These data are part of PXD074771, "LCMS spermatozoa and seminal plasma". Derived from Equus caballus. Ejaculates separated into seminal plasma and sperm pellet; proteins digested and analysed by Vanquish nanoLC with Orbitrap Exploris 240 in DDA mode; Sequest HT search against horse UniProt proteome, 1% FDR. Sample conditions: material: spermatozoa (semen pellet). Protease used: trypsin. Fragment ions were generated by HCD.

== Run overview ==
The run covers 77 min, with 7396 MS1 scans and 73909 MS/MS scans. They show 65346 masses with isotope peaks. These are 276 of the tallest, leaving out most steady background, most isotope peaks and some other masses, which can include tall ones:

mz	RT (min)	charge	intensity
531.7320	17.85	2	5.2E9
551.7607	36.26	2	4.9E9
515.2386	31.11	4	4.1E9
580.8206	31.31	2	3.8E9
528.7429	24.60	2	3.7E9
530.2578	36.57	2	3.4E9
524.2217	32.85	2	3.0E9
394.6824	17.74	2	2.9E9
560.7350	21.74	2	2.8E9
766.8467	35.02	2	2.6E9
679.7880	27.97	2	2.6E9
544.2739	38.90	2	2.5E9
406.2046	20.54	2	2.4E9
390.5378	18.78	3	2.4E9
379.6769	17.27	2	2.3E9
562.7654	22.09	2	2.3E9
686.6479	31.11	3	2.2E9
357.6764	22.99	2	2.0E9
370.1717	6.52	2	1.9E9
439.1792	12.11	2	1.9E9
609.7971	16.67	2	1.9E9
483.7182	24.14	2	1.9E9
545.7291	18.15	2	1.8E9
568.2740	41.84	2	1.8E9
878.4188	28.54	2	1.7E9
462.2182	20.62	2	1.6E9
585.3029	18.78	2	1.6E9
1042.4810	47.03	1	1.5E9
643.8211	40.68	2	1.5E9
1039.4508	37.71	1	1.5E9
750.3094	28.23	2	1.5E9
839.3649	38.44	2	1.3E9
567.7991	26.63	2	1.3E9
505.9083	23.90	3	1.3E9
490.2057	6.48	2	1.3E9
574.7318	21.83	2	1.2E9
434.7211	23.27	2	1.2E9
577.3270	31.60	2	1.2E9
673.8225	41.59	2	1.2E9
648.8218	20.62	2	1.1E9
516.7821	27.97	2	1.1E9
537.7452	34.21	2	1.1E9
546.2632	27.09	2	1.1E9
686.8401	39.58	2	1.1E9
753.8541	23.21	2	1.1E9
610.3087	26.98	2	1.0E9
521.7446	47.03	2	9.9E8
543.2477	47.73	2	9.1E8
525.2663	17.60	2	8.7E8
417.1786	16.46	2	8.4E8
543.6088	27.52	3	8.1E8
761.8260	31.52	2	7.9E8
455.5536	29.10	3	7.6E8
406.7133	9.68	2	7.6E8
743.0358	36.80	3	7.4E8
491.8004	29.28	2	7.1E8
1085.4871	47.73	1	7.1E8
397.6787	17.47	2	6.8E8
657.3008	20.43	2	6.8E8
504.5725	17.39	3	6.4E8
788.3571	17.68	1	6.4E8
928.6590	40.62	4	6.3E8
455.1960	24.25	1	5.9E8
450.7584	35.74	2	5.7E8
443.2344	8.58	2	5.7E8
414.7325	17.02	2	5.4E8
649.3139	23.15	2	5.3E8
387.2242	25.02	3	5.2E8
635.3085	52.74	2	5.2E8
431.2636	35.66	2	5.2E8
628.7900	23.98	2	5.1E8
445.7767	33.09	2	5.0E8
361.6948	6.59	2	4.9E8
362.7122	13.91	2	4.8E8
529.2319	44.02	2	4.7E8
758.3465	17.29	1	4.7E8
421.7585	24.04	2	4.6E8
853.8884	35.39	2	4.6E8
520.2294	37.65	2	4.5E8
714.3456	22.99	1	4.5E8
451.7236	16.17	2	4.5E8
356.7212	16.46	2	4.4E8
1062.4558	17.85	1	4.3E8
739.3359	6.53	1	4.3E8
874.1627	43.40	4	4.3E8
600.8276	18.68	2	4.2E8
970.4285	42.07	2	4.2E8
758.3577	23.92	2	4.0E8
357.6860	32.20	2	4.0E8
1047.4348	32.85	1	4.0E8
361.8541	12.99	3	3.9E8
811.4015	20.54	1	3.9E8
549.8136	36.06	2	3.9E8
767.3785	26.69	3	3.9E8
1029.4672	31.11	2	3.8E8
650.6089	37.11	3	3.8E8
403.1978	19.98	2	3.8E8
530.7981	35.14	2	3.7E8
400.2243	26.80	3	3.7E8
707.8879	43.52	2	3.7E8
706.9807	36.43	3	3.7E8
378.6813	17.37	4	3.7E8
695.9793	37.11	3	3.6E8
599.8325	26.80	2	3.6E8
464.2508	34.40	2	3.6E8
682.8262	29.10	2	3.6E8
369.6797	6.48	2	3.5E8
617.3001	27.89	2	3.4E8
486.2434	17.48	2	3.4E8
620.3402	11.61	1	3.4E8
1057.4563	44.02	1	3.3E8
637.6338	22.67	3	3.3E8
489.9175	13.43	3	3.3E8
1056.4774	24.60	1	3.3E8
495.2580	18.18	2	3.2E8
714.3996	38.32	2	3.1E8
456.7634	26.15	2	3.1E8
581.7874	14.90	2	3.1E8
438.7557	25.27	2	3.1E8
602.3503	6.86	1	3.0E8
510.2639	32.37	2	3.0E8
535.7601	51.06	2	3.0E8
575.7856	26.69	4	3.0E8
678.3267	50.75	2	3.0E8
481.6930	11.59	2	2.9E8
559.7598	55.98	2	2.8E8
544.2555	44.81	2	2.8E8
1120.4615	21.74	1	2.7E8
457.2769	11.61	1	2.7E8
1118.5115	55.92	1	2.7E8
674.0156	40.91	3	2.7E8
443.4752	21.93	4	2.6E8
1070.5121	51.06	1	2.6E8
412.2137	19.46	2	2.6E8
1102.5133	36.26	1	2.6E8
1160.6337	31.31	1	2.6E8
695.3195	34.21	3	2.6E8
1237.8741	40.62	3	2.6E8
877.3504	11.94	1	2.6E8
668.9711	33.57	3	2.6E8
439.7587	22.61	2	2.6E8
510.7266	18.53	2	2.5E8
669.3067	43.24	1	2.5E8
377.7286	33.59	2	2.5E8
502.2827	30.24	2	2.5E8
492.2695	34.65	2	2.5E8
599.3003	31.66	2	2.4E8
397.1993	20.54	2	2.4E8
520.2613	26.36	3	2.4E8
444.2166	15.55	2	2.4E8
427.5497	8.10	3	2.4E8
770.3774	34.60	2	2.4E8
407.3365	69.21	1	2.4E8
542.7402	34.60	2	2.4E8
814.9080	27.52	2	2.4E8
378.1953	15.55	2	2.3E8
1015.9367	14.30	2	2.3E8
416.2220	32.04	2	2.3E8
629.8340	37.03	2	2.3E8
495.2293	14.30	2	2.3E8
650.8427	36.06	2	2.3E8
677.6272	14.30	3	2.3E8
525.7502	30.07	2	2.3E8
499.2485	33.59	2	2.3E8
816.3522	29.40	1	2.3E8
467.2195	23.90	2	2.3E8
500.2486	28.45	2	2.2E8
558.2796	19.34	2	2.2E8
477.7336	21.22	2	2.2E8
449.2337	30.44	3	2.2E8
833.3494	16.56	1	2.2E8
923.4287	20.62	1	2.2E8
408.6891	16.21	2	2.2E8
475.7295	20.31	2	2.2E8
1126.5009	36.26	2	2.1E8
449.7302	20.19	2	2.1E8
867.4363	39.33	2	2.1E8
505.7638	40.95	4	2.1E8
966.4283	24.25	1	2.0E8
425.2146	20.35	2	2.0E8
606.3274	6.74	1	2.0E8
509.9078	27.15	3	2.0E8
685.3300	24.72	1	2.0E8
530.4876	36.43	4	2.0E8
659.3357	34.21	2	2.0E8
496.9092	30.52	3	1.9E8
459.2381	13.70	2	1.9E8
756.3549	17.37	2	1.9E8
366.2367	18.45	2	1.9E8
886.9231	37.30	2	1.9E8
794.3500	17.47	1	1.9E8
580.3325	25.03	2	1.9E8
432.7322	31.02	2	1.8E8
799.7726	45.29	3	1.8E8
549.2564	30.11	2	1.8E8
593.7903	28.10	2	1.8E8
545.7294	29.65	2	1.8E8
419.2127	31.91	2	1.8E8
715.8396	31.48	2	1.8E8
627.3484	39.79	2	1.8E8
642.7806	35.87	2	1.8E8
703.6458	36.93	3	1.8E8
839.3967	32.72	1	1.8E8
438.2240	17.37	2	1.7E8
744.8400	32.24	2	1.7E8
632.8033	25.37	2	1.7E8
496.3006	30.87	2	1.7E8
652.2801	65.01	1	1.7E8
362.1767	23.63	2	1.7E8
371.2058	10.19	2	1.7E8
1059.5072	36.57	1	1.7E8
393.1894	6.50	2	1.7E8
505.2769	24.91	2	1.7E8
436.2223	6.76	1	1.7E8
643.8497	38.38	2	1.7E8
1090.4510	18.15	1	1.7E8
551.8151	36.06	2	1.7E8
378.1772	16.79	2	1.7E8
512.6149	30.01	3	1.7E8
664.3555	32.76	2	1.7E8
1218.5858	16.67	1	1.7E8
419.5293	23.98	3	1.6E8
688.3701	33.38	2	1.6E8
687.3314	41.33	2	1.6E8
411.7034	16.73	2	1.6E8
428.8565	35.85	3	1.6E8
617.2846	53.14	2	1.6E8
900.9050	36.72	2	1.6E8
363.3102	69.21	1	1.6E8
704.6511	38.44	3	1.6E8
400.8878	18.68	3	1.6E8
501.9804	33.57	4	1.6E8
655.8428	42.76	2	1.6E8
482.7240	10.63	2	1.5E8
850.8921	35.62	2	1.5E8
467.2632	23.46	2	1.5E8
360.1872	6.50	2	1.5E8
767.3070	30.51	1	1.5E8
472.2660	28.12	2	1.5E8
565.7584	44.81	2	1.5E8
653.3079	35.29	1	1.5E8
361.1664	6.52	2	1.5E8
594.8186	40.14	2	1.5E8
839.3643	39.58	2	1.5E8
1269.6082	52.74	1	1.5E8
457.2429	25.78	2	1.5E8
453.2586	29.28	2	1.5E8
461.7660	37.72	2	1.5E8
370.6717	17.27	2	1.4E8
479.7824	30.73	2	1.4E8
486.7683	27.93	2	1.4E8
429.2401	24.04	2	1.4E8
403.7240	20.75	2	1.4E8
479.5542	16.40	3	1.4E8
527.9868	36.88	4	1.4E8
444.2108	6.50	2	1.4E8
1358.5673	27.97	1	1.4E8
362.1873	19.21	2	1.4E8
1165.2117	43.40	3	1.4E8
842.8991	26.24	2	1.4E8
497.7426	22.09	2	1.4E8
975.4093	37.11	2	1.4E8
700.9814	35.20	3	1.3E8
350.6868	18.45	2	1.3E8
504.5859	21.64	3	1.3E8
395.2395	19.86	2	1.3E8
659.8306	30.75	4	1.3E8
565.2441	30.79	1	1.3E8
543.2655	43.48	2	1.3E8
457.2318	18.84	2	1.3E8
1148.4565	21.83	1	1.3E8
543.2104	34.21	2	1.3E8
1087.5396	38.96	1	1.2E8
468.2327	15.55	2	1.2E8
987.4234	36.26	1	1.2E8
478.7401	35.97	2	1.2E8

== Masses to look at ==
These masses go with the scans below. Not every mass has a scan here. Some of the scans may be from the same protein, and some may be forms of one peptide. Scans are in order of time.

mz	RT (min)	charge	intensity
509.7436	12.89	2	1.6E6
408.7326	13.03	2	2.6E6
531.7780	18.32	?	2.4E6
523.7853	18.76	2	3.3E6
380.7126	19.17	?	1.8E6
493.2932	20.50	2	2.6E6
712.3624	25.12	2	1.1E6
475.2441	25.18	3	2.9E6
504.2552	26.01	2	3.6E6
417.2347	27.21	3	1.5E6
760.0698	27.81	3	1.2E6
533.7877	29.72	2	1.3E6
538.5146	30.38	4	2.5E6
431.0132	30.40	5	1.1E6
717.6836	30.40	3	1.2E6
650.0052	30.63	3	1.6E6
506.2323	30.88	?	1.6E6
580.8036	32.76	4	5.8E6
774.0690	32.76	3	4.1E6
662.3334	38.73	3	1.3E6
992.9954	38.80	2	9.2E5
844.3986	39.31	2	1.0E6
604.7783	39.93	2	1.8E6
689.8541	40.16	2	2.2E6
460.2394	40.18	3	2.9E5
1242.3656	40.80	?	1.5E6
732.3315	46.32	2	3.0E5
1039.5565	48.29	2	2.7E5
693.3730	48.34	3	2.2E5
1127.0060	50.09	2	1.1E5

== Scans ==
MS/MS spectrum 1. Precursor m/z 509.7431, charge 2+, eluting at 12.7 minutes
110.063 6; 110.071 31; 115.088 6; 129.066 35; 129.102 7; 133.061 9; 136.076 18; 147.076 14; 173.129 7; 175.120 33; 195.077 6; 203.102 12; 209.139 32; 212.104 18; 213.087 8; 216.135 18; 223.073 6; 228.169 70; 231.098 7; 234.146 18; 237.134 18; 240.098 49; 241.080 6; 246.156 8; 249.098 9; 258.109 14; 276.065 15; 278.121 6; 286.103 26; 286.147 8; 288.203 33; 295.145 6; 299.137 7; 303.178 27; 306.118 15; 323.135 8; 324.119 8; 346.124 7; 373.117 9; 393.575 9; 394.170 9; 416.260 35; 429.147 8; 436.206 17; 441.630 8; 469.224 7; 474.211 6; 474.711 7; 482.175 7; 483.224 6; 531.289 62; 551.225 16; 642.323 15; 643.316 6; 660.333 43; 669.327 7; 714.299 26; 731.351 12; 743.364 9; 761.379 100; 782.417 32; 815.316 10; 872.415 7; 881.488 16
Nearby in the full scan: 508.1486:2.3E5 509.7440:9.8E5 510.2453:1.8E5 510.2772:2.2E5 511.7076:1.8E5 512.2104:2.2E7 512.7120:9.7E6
What each peak is: 175.120 y(1); 303.178 y(2); 416.260 y(3); 531.289 y(4); 660.333 y(5); 761.379 y(6); 258.109 b(2); 642.323 y(5)-H2O; 743.364 y(6)-H2O; 872.415 y(7)-NH3; 240.098 b(2)-H2O; 241.080 b(2)-NH3; 346.124 int. TED
Top candidate: EQTEDLQR
Probability correct: 99%
Source protein: Serine/threonine-protein phosphatase CPPED1 (CPPED1, A0A9L0STP2)

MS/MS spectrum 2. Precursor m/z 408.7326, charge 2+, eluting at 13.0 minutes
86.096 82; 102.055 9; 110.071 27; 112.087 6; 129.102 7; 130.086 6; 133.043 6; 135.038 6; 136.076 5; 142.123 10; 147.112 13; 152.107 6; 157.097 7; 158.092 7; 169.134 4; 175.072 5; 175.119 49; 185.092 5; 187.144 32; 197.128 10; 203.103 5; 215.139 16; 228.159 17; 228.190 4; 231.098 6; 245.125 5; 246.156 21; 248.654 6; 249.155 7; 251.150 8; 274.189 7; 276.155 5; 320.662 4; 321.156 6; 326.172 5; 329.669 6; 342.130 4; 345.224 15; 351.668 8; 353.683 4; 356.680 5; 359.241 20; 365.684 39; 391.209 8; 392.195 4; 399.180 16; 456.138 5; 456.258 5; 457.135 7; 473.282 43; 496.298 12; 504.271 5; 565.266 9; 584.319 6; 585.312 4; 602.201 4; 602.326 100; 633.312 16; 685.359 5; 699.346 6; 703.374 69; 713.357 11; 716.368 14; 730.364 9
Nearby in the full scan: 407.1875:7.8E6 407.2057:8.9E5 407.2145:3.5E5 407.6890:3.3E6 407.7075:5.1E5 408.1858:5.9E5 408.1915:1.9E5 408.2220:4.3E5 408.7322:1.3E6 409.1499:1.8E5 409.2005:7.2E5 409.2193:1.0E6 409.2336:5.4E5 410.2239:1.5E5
What each peak is: 175.119 y(1); 274.189 y(2); 345.224 y(3); 473.282 y(4); 602.326 y(5); 703.374 y(6); 215.139 b(2); 158.092 y(1)-NH3; 456.258 y(4)-NH3; 584.319 y(5)-H2O; 685.359 y(6)-H2O; 197.128 b(2)-H2O; 326.172 b(3)-H2O; 187.144 a(2); 203.103 int. TE-CO; 231.098 int. TE; 86.096 L/I immonium; 102.055 E immonium; 112.087 R-NH3 immonium
Top candidate: LTEQAVR
Probability correct: 98%
Source protein: Serine/threonine-protein phosphatase CPPED1 (CPPED1, A0A9L0STP2)

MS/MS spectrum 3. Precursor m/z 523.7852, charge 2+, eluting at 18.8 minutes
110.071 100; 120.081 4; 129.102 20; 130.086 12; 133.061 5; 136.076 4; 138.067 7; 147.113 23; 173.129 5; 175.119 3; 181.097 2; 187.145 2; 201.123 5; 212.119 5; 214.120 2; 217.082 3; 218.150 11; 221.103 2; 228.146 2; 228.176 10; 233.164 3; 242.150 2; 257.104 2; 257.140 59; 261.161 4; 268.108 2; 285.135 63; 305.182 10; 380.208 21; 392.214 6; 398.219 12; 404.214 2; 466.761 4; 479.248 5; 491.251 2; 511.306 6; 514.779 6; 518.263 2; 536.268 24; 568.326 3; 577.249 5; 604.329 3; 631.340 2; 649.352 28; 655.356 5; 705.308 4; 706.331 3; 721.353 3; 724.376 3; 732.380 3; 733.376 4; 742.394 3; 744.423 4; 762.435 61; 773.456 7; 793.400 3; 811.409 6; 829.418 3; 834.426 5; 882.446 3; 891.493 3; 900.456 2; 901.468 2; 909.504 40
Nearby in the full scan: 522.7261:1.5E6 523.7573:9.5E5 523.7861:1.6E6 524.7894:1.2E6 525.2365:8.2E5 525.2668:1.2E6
What each peak is: 147.113 y(1); 218.150 y(2); 305.182 y(3); 392.214 y(4); 479.248 y(5); 536.268 y(6); 649.352 y(7); 762.435 y(8); 909.504 y(9); 285.135 b(2); 398.219 b(3); 511.306 b(4); 568.326 b(5); 655.356 b(6); 742.394 b(7); 829.418 b(8); 900.456 b(9); 129.102 y(1)-H2O; 130.086 y(1)-NH3; 201.123 y(2)-NH3; 518.263 y(6)-H2O; 631.340 y(7)-H2O; 744.423 y(8)-H2O; 891.493 y(9)-H2O; 380.208 b(3)-H2O; 724.376 b(7)-H2O; 811.409 b(8)-H2O; 882.446 b(9)-H2O; 257.140 a(2); 514.779 parent-H2O^2; 233.164 int. FL-CO; 261.161 int. FL; 110.071 H immonium; 120.081 F immonium
Top candidate: HFLLGSSSAK
Probability correct: 99%
Source protein: Synaptogyrin 4 (SYNGR4, A0A9L0SC85)
Probable co-eluting peptide: GGVTEISAADK (2+, m/z 524.27): 214.120 b(3); 404.214 y(4); 604.329 y(6); 733.376 y(7); 834.426 y(8)

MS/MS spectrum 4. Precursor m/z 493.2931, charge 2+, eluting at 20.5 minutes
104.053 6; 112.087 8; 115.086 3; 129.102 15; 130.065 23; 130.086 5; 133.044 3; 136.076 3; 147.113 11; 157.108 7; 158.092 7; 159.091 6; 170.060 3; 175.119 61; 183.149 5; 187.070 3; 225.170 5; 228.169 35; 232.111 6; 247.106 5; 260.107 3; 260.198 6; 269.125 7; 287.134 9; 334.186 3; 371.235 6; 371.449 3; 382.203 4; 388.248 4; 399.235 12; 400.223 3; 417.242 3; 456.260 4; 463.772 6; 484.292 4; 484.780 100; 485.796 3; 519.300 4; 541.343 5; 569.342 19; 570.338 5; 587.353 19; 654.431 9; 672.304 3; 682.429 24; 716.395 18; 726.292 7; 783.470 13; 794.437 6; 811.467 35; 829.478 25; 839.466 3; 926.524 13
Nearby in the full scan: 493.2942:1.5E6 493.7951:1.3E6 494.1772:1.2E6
What each peak is: 175.119 y(1); 417.242 y(3); 587.353 y(5); 716.395 y(6); 829.478 y(7); 399.235 b(3); 456.260 b(4); 569.342 b(5); 682.429 b(6); 811.467 b(7); 157.108 y(1)-H2O; 158.092 y(1)-NH3; 287.134 y(2)-NH3; 400.223 y(3)-NH3; 382.203 b(3)-NH3; 794.437 b(7)-NH3; 371.235 a(3); 541.343 a(5); 654.431 a(6); 783.470 a(7); 484.292 parent-H2O^2; 484.780 parent-NH3^2; 187.070 int. EG; 112.087 R-NH3 immonium
Top candidate: RIEGLIER
Probability correct: 99%
Source protein: Cullin-3 (CUL3, A0A5F5Q1S8)

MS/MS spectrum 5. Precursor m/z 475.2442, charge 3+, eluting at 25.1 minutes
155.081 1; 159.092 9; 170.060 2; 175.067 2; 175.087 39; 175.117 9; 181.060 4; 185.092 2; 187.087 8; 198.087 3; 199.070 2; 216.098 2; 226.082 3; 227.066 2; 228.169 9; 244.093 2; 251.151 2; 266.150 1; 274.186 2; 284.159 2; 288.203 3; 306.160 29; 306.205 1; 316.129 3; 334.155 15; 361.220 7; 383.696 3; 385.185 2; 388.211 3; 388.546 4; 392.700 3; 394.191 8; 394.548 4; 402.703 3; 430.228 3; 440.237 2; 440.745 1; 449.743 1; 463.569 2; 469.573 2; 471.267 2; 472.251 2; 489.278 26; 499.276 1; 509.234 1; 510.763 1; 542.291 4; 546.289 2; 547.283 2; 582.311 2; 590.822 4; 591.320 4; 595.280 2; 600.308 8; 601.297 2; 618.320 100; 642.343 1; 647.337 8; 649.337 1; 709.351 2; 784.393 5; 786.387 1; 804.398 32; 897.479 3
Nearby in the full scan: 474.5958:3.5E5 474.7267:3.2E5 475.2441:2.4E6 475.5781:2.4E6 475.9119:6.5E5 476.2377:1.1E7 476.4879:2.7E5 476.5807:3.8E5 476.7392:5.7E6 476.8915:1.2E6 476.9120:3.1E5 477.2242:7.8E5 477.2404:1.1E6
What each peak is: 175.117 y(1); 288.203 y(2); 546.289 y(4); 647.337 y(5); 784.393 y(6); 392.700 y(6)^2; 897.479 y(7); 542.291 y(9)^2; 590.822 y(10)^2; 244.093 b(2); 383.696 y(6)-H2O^2; 440.237 y(7)-H2O^2; 582.311 y(10)-NH3^2; 226.082 b(2)-H2O; 227.066 b(2)-NH3; 509.234 b(5)-H2O; 216.098 a(2); 469.573 parent-NH3^3; 591.320 y(10)^2 M+1
Top candidate: QDPSVLHTEELR
Probability correct: 90%
Source protein: Hsc70-interacting protein-like protein (A0A3Q2HLY5)
Probable co-eluting peptide: FWEQSVR (2+, m/z 476.24): 274.186 y(2); 334.155 b(2); 361.220 y(3); 489.278 y(4); 618.320 y(5); 804.398 y(6)

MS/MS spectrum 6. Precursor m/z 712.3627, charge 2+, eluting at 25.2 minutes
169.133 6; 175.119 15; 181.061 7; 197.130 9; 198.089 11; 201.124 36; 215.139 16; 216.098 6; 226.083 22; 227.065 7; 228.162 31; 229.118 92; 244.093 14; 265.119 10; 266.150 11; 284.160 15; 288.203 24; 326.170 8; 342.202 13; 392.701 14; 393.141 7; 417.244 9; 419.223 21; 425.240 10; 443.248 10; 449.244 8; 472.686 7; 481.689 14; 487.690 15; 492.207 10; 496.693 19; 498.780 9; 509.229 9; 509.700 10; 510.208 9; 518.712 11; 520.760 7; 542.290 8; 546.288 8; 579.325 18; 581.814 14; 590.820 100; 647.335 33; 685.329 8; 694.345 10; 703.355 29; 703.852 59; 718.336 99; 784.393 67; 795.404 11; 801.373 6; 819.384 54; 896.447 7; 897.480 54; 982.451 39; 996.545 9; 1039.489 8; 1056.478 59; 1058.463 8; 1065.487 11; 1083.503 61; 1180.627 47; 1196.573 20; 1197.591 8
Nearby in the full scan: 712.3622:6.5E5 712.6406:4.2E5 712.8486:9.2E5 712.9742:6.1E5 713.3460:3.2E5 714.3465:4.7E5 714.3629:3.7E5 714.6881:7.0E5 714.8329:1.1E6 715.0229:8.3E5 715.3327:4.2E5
Same neutral mass as scan 5, in a different charge state and at about the same time. Recurring here: that scan's y(2), y(4), y(5), y(6), y(6)^2, y(7), y(9)^2 and y(10)^2.
What each peak is: 175.119 y(1); 288.203 y(2); 417.244 y(3); 546.288 y(4); 647.335 y(5); 784.393 y(6); 392.701 y(6)^2; 897.480 y(7); 449.244 y(7)^2; 996.545 y(8); 498.780 y(8)^2; 542.290 y(9)^2; 1180.627 y(10); 590.820 y(10)^2; 244.093 b(2); 581.814 y(10)-H2O^2; 226.083 b(2)-H2O; 227.065 b(2)-NH3; 509.229 b(5)-H2O; 216.098 a(2); 703.355 parent-H2O^2; 703.852 parent-NH3^2; 266.150 int. PSV-H2O; 284.160 int. PSV
Top candidate: QDPSVLHTEELR
Probability correct: 99%
Source protein: Hsc70-interacting protein-like protein (A0A3Q2HLY5)

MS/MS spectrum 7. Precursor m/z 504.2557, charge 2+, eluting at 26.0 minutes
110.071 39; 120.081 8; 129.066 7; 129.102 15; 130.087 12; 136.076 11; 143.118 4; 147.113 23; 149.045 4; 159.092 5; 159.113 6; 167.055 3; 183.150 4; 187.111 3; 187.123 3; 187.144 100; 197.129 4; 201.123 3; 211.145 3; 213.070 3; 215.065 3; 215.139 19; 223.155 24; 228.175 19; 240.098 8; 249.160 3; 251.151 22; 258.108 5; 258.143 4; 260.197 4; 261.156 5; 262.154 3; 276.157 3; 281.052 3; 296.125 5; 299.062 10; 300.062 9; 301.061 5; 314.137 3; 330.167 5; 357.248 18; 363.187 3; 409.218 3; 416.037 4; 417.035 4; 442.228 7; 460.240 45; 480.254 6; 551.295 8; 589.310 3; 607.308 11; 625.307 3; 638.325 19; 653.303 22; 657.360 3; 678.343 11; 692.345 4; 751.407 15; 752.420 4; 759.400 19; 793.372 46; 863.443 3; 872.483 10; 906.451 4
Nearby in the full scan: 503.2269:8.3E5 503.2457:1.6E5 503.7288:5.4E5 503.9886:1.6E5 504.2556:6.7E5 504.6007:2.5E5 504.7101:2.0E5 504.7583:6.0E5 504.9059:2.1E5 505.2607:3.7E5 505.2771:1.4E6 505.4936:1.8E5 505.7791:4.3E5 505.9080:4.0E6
What each peak is: 147.113 y(1); 276.157 y(2); 363.187 y(3); 460.240 y(4); 607.308 y(5); 678.343 y(6); 793.372 y(7); 906.451 y(8); 215.139 b(2); 330.167 b(3); 129.102 y(1)-H2O; 130.087 y(1)-NH3; 258.143 y(2)-H2O; 442.228 y(4)-H2O; 197.129 b(2)-H2O; 187.144 a(2); 296.125 int. PSE-H2O; 314.137 int. PSE; 120.081 F immonium
Top candidate: TLDAFPSEK
Probability correct: 99%
Source protein: Serine/threonine-protein phosphatase CPPED1 (CPPED1, A0A9L0STP2)

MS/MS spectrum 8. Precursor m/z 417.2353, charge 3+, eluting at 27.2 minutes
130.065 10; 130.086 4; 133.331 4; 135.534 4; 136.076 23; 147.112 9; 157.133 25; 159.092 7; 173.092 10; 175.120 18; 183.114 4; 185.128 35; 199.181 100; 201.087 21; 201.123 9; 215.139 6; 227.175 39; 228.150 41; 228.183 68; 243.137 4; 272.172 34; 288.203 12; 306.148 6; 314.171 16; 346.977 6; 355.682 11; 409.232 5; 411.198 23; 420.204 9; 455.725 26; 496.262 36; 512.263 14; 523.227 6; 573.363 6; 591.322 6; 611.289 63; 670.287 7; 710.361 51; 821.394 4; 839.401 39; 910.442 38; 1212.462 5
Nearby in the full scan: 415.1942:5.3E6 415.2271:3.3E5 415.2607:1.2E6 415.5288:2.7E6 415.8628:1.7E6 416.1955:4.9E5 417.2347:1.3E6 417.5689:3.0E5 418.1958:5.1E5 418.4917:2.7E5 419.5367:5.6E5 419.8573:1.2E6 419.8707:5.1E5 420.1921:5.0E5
What each peak is: 175.120 y(1); 272.172 y(2); 409.232 y(3); 496.262 y(4); 611.289 y(5); 306.148 y(5)^2; 710.361 y(6); 355.682 y(6)^2; 839.401 y(7); 420.204 y(7)^2; 910.442 y(8); 455.725 y(8)^2; 512.263 y(9)^2; 227.175 b(2); 821.394 y(7)-H2O; 411.198 y(7)-H2O^2; 199.181 a(2); 157.133 int. LA-CO; 173.092 int. AE-CO; 185.128 int. LA; 201.087 int. AE; 314.171 int. LAE
Top candidate: LLLAEVDSHPR
Probability correct: 99%
Source protein: Vanin 2 (VNN1, A0A5F5Q314)

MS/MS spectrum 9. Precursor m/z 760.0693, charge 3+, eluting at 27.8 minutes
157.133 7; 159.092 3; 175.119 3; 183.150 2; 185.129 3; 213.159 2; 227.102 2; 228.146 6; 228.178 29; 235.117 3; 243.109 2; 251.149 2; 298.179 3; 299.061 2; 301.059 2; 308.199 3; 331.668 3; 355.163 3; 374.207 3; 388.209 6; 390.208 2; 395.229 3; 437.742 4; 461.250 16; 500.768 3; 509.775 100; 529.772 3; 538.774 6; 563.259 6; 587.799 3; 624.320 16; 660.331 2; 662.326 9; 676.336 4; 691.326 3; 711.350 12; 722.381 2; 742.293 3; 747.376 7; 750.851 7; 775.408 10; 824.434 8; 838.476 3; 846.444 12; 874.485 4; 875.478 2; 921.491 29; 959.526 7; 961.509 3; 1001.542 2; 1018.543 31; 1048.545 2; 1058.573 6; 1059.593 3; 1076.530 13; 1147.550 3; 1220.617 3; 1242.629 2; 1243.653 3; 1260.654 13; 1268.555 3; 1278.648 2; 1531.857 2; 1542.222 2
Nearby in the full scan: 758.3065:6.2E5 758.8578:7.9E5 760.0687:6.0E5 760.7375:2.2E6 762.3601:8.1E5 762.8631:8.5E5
What each peak is: 175.119 y(1); 390.208 y(3); 624.320 y(5); 711.350 y(6); 824.434 y(7); 921.491 y(8); 461.250 y(8)^2; 1018.543 y(9); 509.775 y(9)^2; 660.331 y(12)^2; 185.129 b(2); 676.336 b(6); 747.376 b(7); 846.444 b(8); 959.526 b(9); 1260.654 b(12); 500.768 y(9)-H2O^2; 1242.629 b(12)-H2O; 157.133 a(2); 213.159 int. VL; 227.102 int. PE; 235.117 int. PH; 355.163 int. PEQ; 395.229 int. PPLS; 563.259 int. PEQHA; 662.326 int. PEQHAV
Top candidate: IAPEQHAVLVSDPPLSPHTNR
Probability correct: 99%
Source protein: Actin-like protein 7A (ACTL7A, F6R304)

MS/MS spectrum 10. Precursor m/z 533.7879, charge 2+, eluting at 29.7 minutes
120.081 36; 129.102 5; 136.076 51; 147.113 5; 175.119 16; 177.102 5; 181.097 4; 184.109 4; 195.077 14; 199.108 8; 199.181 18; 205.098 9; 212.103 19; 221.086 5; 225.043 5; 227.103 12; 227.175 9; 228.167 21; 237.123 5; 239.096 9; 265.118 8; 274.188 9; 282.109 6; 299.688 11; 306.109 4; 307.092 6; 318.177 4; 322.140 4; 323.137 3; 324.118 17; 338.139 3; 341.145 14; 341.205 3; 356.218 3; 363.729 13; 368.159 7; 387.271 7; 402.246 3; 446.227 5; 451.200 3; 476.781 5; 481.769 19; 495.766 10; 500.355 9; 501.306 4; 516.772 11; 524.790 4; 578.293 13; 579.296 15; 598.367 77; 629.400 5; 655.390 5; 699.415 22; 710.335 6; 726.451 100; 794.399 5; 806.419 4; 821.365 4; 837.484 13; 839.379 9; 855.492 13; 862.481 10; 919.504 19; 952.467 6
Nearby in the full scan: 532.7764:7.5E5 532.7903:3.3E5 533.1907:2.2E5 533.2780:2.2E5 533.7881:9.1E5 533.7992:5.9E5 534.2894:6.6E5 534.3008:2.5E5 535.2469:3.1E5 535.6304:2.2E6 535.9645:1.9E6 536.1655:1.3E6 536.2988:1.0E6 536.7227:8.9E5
What each peak is: 175.119 y(1); 274.188 y(2); 402.246 y(3); 598.367 y(5); 299.688 y(5)^2; 699.415 y(6); 862.481 y(7); 919.504 y(8); 205.098 b(2); 368.159 b(3); 341.205 y(6)-H2O^2; 451.200 b(4)-H2O; 177.102 a(2); 322.140 int. GYT; 120.081 F immonium; 136.076 Y immonium
Top candidate: FGYTPVQVR
Probability correct: 99%
Source protein: Vanin 2 (VNN1, A0A5F5Q314)
Probable co-eluting peptide: NPEPELLVR (2+, m/z 533.80): 212.103 b(2); 341.145 b(3); 387.271 y(3); 500.355 y(4); 629.400 y(5); 726.451 y(6); 855.492 y(7)

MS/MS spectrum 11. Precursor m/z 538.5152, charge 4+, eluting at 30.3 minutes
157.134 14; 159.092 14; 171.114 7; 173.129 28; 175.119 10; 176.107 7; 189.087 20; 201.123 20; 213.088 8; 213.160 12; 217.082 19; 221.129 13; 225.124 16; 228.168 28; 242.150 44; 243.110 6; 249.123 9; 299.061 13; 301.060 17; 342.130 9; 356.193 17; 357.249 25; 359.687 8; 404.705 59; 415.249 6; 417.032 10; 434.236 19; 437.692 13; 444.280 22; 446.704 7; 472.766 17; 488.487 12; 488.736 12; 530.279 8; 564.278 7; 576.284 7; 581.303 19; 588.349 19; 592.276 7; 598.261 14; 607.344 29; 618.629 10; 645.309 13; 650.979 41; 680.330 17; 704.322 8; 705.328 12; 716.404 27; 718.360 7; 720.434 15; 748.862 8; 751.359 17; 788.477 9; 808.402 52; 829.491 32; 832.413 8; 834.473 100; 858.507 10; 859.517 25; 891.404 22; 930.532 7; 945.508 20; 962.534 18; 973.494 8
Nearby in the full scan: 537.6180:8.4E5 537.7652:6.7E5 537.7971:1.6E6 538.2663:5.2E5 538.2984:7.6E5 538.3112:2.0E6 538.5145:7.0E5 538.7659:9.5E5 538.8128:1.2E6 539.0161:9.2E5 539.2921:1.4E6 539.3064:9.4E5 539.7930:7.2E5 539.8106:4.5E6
What each peak is: 175.119 y(1); 434.236 y(4); 581.303 y(5); 718.360 y(6); 359.687 y(6)^2; 832.413 y(7); 530.279 y(9)^2; 680.330 y(11)^2; 748.862 y(12)^2; 618.629 y(15)^3; 650.979 y(16)^3; 488.487 y(16)^4; 201.123 b(2); 564.278 y(5)-NH3; 173.129 a(2); 488.736 y(16)^4 M+1
Top candidate: VTPDELHHYVQNHFTSAR
Probability correct: 99%
Source protein: Cytochrome b-c1 complex subunit 2, mitochondrial (K9K4B9)
Probable co-eluting peptide: IQNIYSPLK (2+, m/z 538.31): 242.150 b(2); 356.193 b(3); 357.249 y(3); 444.280 y(4); 607.344 y(5); 720.434 y(6); 834.473 y(7); 962.534 y(8)

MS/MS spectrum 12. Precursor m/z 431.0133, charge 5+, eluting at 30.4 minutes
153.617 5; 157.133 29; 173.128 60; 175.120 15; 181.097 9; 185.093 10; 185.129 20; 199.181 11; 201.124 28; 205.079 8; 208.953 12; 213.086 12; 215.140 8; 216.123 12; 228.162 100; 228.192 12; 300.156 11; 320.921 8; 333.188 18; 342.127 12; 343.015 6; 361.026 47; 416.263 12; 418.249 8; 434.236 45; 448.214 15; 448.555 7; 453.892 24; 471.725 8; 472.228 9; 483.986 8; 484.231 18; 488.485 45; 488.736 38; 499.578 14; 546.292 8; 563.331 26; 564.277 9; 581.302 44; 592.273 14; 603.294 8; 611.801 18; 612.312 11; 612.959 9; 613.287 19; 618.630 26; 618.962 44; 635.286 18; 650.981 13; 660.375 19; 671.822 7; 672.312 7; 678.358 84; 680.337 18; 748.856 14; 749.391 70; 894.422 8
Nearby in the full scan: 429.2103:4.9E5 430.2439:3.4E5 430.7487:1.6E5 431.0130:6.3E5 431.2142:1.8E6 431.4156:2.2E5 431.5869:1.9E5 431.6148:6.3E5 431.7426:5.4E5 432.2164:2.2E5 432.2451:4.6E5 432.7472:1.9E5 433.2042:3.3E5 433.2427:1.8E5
The same neutral mass as scan 11, in a different charge state and at about the same time. Shared peaks include scan 11's b(2), y(1), y(4), y(5), y(11)^2, y(12)^2, y(15)^3 and y(16)^3.
What each peak is: 175.120 y(1); 333.188 y(3); 434.236 y(4); 581.302 y(5); 611.801 y(10)^2; 680.337 y(11)^2; 453.892 y(11)^3; 748.856 y(12)^2; 499.578 y(12)^3; 618.630 y(15)^3; 650.981 y(16)^3; 201.124 b(2); 564.277 y(5)-NH3; 471.725 y(8)-H2O^2; 472.228 y(8)-NH3^2; 603.294 y(10)-NH3^2; 671.822 y(11)-NH3^2; 173.128 a(2); 592.273 int. PDELH; 618.962 y(15)^3 M+1
Top candidate: VTPDELHHYVQNHFTSAR
Probability correct: 99%
Source protein: Cytochrome b-c1 complex subunit 2, mitochondrial (K9K4B9)

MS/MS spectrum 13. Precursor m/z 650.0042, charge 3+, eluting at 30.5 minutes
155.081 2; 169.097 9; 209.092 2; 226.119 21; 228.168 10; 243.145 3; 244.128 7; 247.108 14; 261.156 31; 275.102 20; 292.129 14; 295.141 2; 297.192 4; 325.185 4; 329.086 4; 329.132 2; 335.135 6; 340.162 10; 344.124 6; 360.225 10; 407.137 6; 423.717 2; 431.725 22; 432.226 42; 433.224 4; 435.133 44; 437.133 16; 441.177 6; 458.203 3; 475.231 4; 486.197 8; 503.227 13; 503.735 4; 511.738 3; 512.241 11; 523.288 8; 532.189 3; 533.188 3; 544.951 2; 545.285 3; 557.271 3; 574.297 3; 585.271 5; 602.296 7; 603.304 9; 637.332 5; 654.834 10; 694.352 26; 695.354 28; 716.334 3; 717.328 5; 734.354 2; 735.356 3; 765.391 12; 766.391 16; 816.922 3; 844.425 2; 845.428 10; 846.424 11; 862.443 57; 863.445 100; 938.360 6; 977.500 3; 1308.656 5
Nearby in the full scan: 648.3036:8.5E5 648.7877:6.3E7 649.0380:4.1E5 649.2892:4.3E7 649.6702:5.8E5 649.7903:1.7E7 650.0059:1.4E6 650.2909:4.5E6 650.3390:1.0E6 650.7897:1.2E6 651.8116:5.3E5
What each peak is: 977.500 y(8); 1308.656 y(11); 654.834 y(11)^2; 816.922 y(15)^2; 244.128 b(3); 735.356 y(6)-NH3; 862.443 y(7)-H2O; 431.725 y(7)-H2O^2; 695.354 y(12)-H2O^2; 155.081 b(2)-H2O; 226.119 b(3)-H2O; 325.185 int. PAGV; 432.226 y(7)-H2O^2 M+1; 863.445 y(7)-H2O M+1
Top candidate: ATAAPAGVPPHPQDLEFTK picked at isotope +1
Probability correct: 35%
Source protein: Cytochrome b-c1 complex subunit 2, mitochondrial (K9K4B9), if the peptide is right

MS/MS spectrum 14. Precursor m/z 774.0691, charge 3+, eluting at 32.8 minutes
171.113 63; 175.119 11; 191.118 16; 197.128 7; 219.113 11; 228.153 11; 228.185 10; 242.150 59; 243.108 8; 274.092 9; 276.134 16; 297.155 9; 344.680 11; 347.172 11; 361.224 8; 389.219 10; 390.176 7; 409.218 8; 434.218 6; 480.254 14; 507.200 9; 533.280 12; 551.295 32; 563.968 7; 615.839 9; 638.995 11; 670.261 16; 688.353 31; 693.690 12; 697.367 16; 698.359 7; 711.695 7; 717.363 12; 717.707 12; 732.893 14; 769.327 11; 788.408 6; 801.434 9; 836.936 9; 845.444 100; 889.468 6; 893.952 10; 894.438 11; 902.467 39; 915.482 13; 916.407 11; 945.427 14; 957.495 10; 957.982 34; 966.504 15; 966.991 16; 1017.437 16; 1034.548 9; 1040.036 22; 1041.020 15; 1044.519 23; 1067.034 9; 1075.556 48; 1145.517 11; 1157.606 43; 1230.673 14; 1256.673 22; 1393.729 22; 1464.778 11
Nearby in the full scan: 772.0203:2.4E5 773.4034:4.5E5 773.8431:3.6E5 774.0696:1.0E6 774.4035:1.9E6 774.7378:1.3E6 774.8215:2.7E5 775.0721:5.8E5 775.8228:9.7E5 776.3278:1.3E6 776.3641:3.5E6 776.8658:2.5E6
What each peak is: 175.119 y(1); 409.218 y(3); 480.254 y(4); 551.295 y(5); 688.353 y(6); 344.680 y(6)^2; 801.434 y(7); 915.482 y(8); 1044.519 y(9); 1157.606 y(10); 1256.673 y(11); 1393.729 y(12); 697.367 y(12)^2; 1464.778 y(13); 732.893 y(13)^2; 845.444 y(15)^2; 902.467 y(16)^2; 966.504 y(17)^2; 1040.036 y(18)^2; 693.690 y(18)^3; 1075.556 y(19)^2; 171.113 b(2); 242.150 b(3); 389.219 b(4); 788.408 y(14)-NH3^2; 836.936 y(15)-NH3^2; 893.952 y(16)-NH3^2; 957.495 y(17)-H2O^2; 957.982 y(17)-NH3^2; 1067.034 y(19)-NH3^2; 361.224 a(4); 191.118 int. AF-CO; 219.113 int. AF; 243.108 int. QN; 276.134 int. FQ; 297.155 int. PQA; 347.172 int. AFQ; 390.176 int. FQN; 434.218 int. PQAH; 533.280 int. PQAHV
Top candidate: AVAFQNPQAHVIENLHAAAYR
Probability correct: 99%
Source protein: Cytochrome b-c1 complex subunit 2, mitochondrial (K9K4B9)

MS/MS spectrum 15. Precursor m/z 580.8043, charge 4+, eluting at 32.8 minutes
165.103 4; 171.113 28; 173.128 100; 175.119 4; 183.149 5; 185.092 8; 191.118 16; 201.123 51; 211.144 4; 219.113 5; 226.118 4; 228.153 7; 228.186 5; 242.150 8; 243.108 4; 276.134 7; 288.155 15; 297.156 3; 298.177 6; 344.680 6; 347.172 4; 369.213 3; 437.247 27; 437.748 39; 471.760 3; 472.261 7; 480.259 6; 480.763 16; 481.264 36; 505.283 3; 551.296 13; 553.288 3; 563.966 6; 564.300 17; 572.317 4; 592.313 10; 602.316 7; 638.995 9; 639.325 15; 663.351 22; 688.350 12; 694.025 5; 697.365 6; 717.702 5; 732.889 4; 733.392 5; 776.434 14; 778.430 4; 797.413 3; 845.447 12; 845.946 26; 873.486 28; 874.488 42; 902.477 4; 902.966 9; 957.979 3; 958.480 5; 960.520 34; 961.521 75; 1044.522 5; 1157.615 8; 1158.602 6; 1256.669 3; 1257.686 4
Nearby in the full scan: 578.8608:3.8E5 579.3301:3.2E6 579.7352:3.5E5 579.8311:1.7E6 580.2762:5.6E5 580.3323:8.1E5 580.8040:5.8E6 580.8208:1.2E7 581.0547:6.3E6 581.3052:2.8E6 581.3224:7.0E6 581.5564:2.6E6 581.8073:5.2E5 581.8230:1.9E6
The same neutral mass as scan 14, at another charge and at about the same time. Recurring here: scan 14's y(6)^2, y(9), y(10), y(11), y(12)^2, y(13)^2, y(15)^2 and y(16)^2.
What each peak is: 175.119 y(1); 480.259 y(4); 551.296 y(5); 688.350 y(6); 344.680 y(6)^2; 1044.522 y(9); 1157.615 y(10); 1256.669 y(11); 697.365 y(12)^2; 732.889 y(13)^2; 845.447 y(15)^2; 563.966 y(15)^3; 902.477 y(16)^2; 171.113 b(2); 242.150 b(3); 957.979 y(17)-NH3^2; 733.392 y(13)^2 M+1; 958.480 y(17)-NH3^2 M+1
Top candidate: AVAFQNPQAHVIENLHAAAYR
Probability correct: 90%
Source protein: Cytochrome b-c1 complex subunit 2, mitochondrial (K9K4B9)
Probable co-eluting peptide: TVSPLASNMLK (2+, m/z 580.82): 201.123 b(2); 288.155 b(3); 505.283 y(4); 592.313 y(5); 663.351 y(6); 776.434 y(7); 873.486 y(8); 960.520 y(9)

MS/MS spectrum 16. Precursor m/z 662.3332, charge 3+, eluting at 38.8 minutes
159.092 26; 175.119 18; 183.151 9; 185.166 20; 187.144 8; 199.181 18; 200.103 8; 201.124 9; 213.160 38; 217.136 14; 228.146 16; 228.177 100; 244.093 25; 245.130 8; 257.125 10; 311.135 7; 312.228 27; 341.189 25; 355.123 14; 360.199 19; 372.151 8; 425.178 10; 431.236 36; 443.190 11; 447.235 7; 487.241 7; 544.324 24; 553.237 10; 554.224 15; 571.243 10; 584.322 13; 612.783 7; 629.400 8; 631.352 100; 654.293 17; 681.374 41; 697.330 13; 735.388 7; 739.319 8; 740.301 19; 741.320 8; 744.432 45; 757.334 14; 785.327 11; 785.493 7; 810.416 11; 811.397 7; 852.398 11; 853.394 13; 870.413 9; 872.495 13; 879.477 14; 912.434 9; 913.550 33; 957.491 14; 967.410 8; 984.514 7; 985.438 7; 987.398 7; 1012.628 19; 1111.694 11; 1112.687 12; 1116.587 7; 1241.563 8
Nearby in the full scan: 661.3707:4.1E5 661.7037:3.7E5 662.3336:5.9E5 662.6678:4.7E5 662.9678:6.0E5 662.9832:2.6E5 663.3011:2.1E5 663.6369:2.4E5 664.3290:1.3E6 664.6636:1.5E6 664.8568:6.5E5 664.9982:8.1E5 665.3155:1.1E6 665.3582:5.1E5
What each peak is: 175.119 y(1); 360.199 y(3); 431.236 y(4); 544.324 y(5); 631.352 y(6); 744.432 y(7); 872.495 y(8); 200.103 b(2); 443.190 b(4); 571.243 b(5); 757.334 b(6); 870.413 b(7); 985.438 b(8); 1241.563 b(10); 311.135 b(3)-NH3; 425.178 b(4)-H2O; 553.237 b(5)-H2O; 554.224 b(5)-NH3; 739.319 b(6)-H2O; 740.301 b(6)-NH3; 852.398 b(7)-H2O; 853.394 b(7)-NH3; 967.410 b(8)-H2O; 201.124 int. LS; 244.093 int. QD; 257.125 int. QQ; 372.151 int. QDQ; 159.092 W immonium
Top candidate: QAQDQWLDQQLSIAGQR
Probability correct: 99%
Source protein: Serine/threonine-protein phosphatase CPPED1 (CPPED1, A0A9L0STP2)

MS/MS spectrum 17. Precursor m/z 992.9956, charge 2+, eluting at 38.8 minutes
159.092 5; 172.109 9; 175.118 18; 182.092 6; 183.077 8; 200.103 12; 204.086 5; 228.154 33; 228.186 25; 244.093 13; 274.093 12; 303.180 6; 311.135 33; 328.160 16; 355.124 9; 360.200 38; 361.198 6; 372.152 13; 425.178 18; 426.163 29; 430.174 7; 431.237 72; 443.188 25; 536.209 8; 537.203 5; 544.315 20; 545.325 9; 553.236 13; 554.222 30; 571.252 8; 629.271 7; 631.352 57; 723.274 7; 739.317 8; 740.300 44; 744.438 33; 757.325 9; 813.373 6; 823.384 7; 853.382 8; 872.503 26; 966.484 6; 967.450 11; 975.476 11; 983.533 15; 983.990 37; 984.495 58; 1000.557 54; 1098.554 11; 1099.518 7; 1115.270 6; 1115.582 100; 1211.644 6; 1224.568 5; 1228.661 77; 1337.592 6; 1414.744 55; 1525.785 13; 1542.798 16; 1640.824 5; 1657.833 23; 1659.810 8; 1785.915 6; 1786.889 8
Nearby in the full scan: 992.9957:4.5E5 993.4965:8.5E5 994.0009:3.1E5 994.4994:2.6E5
The same neutral mass as scan 16, at another charge and at about the same time. The peaks in common include scan 16's b(6), y(1), y(3), y(4), y(5), y(6), y(7) and y(8).
What each peak is: 175.118 y(1); 303.180 y(2); 360.200 y(3); 431.237 y(4); 544.315 y(5); 631.352 y(6); 744.438 y(7); 872.503 y(8); 1000.557 y(9); 1115.582 y(10); 1228.661 y(11); 1414.744 y(12); 1542.798 y(13); 1657.833 y(14); 1785.915 y(15); 200.103 b(2); 328.160 b(3); 443.188 b(4); 571.252 b(5); 757.325 b(6); 983.533 y(9)-NH3; 1098.554 y(10)-NH3; 1211.644 y(11)-NH3; 1525.785 y(13)-NH3; 1640.824 y(14)-NH3; 182.092 b(2)-H2O; 183.077 b(2)-NH3; 311.135 b(3)-NH3; 425.178 b(4)-H2O; 426.163 b(4)-NH3; 553.236 b(5)-H2O; 554.222 b(5)-NH3; 739.317 b(6)-H2O; 740.300 b(6)-NH3; 853.382 b(7)-NH3; 1337.592 b(11)-NH3; 172.109 a(2); 983.990 parent-H2O^2; 984.495 parent-NH3^2; 244.093 int. QD; 372.152 int. QDQ; 430.174 int. DQW; 159.092 W immonium
Top candidate: QAQDQWLDQQLSIAGQR
Probability correct: 99%
Source protein: Serine/threonine-protein phosphatase CPPED1 (CPPED1, A0A9L0STP2)

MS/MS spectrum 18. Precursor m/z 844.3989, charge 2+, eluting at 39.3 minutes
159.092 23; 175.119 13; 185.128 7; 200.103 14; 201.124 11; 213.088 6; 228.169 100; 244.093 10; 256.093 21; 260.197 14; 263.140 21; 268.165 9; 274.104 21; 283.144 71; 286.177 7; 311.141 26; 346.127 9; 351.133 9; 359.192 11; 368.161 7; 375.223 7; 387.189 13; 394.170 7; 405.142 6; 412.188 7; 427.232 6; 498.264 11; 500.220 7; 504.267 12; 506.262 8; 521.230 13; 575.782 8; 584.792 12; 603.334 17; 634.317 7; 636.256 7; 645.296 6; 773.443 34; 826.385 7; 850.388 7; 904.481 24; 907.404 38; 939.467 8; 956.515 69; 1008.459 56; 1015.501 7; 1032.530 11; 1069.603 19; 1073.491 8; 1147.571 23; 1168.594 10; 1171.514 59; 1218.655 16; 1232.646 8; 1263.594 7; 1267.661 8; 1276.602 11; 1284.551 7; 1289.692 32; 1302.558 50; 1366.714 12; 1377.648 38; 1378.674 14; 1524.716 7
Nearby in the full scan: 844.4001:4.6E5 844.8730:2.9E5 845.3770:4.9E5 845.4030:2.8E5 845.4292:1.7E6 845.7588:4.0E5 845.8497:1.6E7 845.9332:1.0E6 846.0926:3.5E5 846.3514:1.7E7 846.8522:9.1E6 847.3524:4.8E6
What each peak is: 260.197 y(2); 375.223 y(3); 504.267 y(4); 603.334 y(5); 773.443 y(7); 904.481 y(8); 1032.530 y(9); 1147.571 y(10); 1276.602 y(11); 1377.648 y(12); 1524.716 y(13); 311.141 b(2); 412.188 b(3); 1015.501 y(9)-NH3; 394.170 b(3)-H2O; 283.144 a(2); 346.127 int. TED
Top candidate: YFTEDQMGIVEDIK
Probability correct: 99%
Source protein: Actin-like protein 7A (ACTL7A, F6R304)
Probable co-eluting peptide: GTDIMYTGTLDC[Carbamidomethyl]WR (2+, m/z 844.87): 175.119 y(1); 274.104 b(3); 387.189 b(4); 521.230 y(3); 636.256 y(4); 850.388 y(6); 907.404 y(7); 1008.459 y(8); 1171.514 y(9); 1302.558 y(10)

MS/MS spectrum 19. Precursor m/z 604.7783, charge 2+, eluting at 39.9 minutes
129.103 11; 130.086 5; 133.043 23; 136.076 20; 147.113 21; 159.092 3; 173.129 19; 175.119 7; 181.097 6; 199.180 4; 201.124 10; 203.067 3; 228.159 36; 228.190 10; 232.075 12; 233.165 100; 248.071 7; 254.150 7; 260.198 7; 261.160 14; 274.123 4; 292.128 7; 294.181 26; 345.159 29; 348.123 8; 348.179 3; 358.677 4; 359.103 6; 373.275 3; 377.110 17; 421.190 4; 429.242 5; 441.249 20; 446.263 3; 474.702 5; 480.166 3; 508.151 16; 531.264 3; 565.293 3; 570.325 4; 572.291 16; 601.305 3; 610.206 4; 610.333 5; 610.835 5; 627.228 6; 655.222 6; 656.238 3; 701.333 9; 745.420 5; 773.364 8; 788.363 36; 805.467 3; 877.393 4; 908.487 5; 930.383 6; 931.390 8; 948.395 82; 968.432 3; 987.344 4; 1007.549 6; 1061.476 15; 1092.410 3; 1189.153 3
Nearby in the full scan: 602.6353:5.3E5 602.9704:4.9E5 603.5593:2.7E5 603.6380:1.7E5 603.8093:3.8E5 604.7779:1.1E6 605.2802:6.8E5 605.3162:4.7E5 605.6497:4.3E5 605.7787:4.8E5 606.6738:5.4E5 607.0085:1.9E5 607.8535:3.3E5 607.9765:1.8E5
What each peak is: 147.113 y(1); 294.181 y(2); 441.249 y(3); 572.291 y(4); 701.333 y(5); 788.363 y(6); 948.395 y(7); 474.702 y(7)^2; 1061.476 y(8); 261.160 b(2); 421.190 b(3); 129.103 y(1)-H2O; 130.086 y(1)-NH3; 930.383 y(7)-H2O; 233.165 a(2); 248.071 int. C[Carbamidomethyl]S; 274.123 int. LC[Carbamidomethyl]; 348.123 int. SEM; 359.103 int. C[Carbamidomethyl]SE-H2O; 377.110 int. C[Carbamidomethyl]SE; 508.151 int. C[Carbamidomethyl]SEM; 133.043 C(cam) immonium
Top candidate: FLC[Carbamidomethyl]SEMFFK
Probability correct: 99%
Source protein: Actin-like protein 7A (ACTL7A, F6R304)

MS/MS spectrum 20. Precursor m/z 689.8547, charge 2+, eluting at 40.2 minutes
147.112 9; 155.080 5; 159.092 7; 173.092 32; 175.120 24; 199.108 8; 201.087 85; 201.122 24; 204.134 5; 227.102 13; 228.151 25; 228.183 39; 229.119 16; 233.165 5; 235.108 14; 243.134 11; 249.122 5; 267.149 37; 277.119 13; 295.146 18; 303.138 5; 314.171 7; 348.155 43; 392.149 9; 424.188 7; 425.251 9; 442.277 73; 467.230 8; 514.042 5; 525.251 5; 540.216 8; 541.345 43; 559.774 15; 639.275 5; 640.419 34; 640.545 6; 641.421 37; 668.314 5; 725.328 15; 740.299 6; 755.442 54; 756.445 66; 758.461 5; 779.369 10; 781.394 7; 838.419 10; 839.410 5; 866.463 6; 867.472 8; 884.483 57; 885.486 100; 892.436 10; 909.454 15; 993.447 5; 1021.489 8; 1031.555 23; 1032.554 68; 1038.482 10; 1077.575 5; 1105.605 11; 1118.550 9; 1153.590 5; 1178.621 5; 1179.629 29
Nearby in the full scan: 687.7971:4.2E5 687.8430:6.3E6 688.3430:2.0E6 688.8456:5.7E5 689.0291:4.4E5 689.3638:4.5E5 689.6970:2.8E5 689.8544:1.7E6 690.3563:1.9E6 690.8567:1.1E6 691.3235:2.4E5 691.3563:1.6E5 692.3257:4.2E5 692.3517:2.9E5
What each peak is: 175.120 y(1); 442.277 y(4); 541.345 y(5); 640.419 y(6); 755.442 y(7); 884.483 y(8); 1031.555 y(9); 1178.621 y(10); 201.087 b(2); 348.155 b(3); 425.251 y(4)-NH3; 173.092 a(2); 314.171 int. DVV; 424.188 int. EFF
Top candidate: AEFFEDVVPAVR
Probability correct: 99%
Source protein: Enolase-phosphatase E1 (ENOPH1, A0A9L0RGH0)

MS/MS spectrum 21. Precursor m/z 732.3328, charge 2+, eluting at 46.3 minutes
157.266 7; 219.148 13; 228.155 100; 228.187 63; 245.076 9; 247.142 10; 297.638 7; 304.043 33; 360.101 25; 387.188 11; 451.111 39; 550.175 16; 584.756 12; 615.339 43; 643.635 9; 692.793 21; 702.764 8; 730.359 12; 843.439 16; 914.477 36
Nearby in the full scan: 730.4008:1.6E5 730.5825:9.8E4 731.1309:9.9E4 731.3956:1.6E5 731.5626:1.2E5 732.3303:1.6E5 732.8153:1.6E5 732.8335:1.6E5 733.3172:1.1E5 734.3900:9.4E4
What each peak is: 615.339 y(5); 730.359 y(6); 843.439 y(7); 914.477 y(8); 304.043 b(2); 451.111 b(3); 550.175 b(4); 387.188 y(3)-H2O; 219.148 int. FV-CO; 247.142 int. FV
Top candidate: C[Pyro-carbamidomethyl]C[Carbamidomethyl]FVALDPIEEK
Probability correct: 90%
Source protein: Actin-like protein 7A (ACTL7A, F6R304)

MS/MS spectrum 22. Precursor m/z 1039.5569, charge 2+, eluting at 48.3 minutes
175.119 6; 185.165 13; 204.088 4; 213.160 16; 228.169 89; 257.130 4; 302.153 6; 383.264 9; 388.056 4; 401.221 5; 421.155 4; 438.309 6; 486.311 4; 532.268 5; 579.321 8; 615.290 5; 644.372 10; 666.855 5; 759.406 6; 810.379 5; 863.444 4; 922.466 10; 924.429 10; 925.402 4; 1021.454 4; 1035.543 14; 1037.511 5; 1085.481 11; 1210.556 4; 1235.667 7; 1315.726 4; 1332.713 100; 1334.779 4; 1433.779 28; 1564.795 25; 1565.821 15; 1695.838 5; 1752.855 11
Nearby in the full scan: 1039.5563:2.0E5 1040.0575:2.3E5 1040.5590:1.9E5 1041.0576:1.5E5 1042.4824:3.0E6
What each peak is: 175.119 y(1); 644.372 y(5); 759.406 y(6); 922.466 y(7); 1035.543 y(8); 1235.667 y(10); 1332.713 y(11); 666.855 y(11)^2; 1433.779 y(12); 1564.795 y(13); 1695.838 y(14); 1752.855 y(15); 213.160 b(2); 383.264 b(4); 185.165 a(2); 302.153 int. LGM; 421.155 int. GMMT
Top candidate: VILGMMTPTVLYDVQELR
Probability correct: 99%
Source protein: Annexin (ANXA4, F6S9R7)

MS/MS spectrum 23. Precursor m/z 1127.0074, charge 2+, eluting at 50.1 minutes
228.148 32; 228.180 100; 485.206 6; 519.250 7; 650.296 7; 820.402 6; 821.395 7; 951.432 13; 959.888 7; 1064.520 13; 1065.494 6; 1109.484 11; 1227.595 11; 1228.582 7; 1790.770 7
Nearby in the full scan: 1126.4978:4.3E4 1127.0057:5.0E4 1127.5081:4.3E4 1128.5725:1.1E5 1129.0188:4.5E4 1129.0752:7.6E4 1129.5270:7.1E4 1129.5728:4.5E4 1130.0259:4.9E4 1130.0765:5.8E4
What each peak is: 519.250 y(5); 650.296 y(6); 820.402 y(8); 951.432 y(9); 1064.520 y(10); 1227.595 y(11)
Top candidate: LDYAGSDMTAYLMGLMNNSGK picked at isotope +1
Probability correct: 90%
Source protein: Actin-like protein 7A (ACTL7A, F6R304)

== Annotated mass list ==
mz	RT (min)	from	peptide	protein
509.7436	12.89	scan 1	EQTEDLQR	CPPED1
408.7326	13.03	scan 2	LTEQAVR	CPPED1
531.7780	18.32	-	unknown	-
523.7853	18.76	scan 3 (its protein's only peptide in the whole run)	HFLLGSSSAK	SYNGR4 (rests on one peptide)
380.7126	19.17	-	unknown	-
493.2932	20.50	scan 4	RIEGLIER	CUL3
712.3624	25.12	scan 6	QDPSVLHTEELR	Hsc70-interacting protein-like protein (A0A3Q2HLY5)
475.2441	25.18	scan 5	QDPSVLHTEELR	Hsc70-interacting protein-like protein (A0A3Q2HLY5)
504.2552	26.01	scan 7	TLDAFPSEK	CPPED1
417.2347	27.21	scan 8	LLLAEVDSHPR	VNN1
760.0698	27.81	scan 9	IAPEQHAVLVSDPPLSPHTNR	ACTL7A
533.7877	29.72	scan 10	FGYTPVQVR	VNN1
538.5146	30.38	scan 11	VTPDELHHYVQNHFTSAR	Cytochrome b-c1 complex subunit 2, mitochondrial (K9K4B9)
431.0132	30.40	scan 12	VTPDELHHYVQNHFTSAR	Cytochrome b-c1 complex subunit 2, mitochondrial (K9K4B9)
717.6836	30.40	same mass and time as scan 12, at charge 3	VTPDELHHYVQNHFTSAR	Cytochrome b-c1 complex subunit 2, mitochondrial (K9K4B9)
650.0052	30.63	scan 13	ATAAPAGVPPHPQDLEFTK picked at isotope +1 (only a guess)	Cytochrome b-c1 complex subunit 2, mitochondrial (K9K4B9), if the peptide is right
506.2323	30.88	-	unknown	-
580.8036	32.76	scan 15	AVAFQNPQAHVIENLHAAAYR	Cytochrome b-c1 complex subunit 2, mitochondrial (K9K4B9)
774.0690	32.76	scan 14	AVAFQNPQAHVIENLHAAAYR	Cytochrome b-c1 complex subunit 2, mitochondrial (K9K4B9)
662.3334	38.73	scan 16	QAQDQWLDQQLSIAGQR	CPPED1
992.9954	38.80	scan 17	QAQDQWLDQQLSIAGQR	CPPED1
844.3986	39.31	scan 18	YFTEDQMGIVEDIK	ACTL7A
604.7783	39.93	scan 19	FLC[Carbamidomethyl]SEMFFK	ACTL7A
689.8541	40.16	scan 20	AEFFEDVVPAVR	ENOPH1
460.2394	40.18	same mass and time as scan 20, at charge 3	AEFFEDVVPAVR	ENOPH1
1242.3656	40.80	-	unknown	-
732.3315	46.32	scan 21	C[Pyro-carbamidomethyl]C[Carbamidomethyl]FVALDPIEEK	ACTL7A
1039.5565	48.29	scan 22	VILGMMTPTVLYDVQELR	ANXA4
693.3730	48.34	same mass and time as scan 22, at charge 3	VILGMMTPTVLYDVQELR	ANXA4
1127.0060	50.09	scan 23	LDYAGSDMTAYLMGLMNNSGK picked at isotope +1	ACTL7A

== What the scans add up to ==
- Scans 1, 2, 7, 16 and 17: 4 peptides of Serine/threonine-protein phosphatase CPPED1 (CPPED1, A0A9L0STP2). These scans cover residues 17-25, 67-73, 157-164 and 233-249 of its 367 residues.
- Scans 8 and 10: 2 peptides of Vanin 2 (VNN1, A0A5F5Q314). These scans cover residues 116-124 and 299-309 of its 517 residues.
- Scans 9, 18, 19, 21 and 23: 5 peptides of Actin-like protein 7A (ACTL7A, F6R304). These scans cover residues 173-193, 255-289, 292-303 and 329-337 of its 448 residues.
- Scans 11, 12, 14 and 15: 2 peptides of Cytochrome b-c1 complex subunit 2, mitochondrial (K9K4B9). These scans cover residues 163-183 and 200-217 of its 453 residues. Scan 13 may belong here too.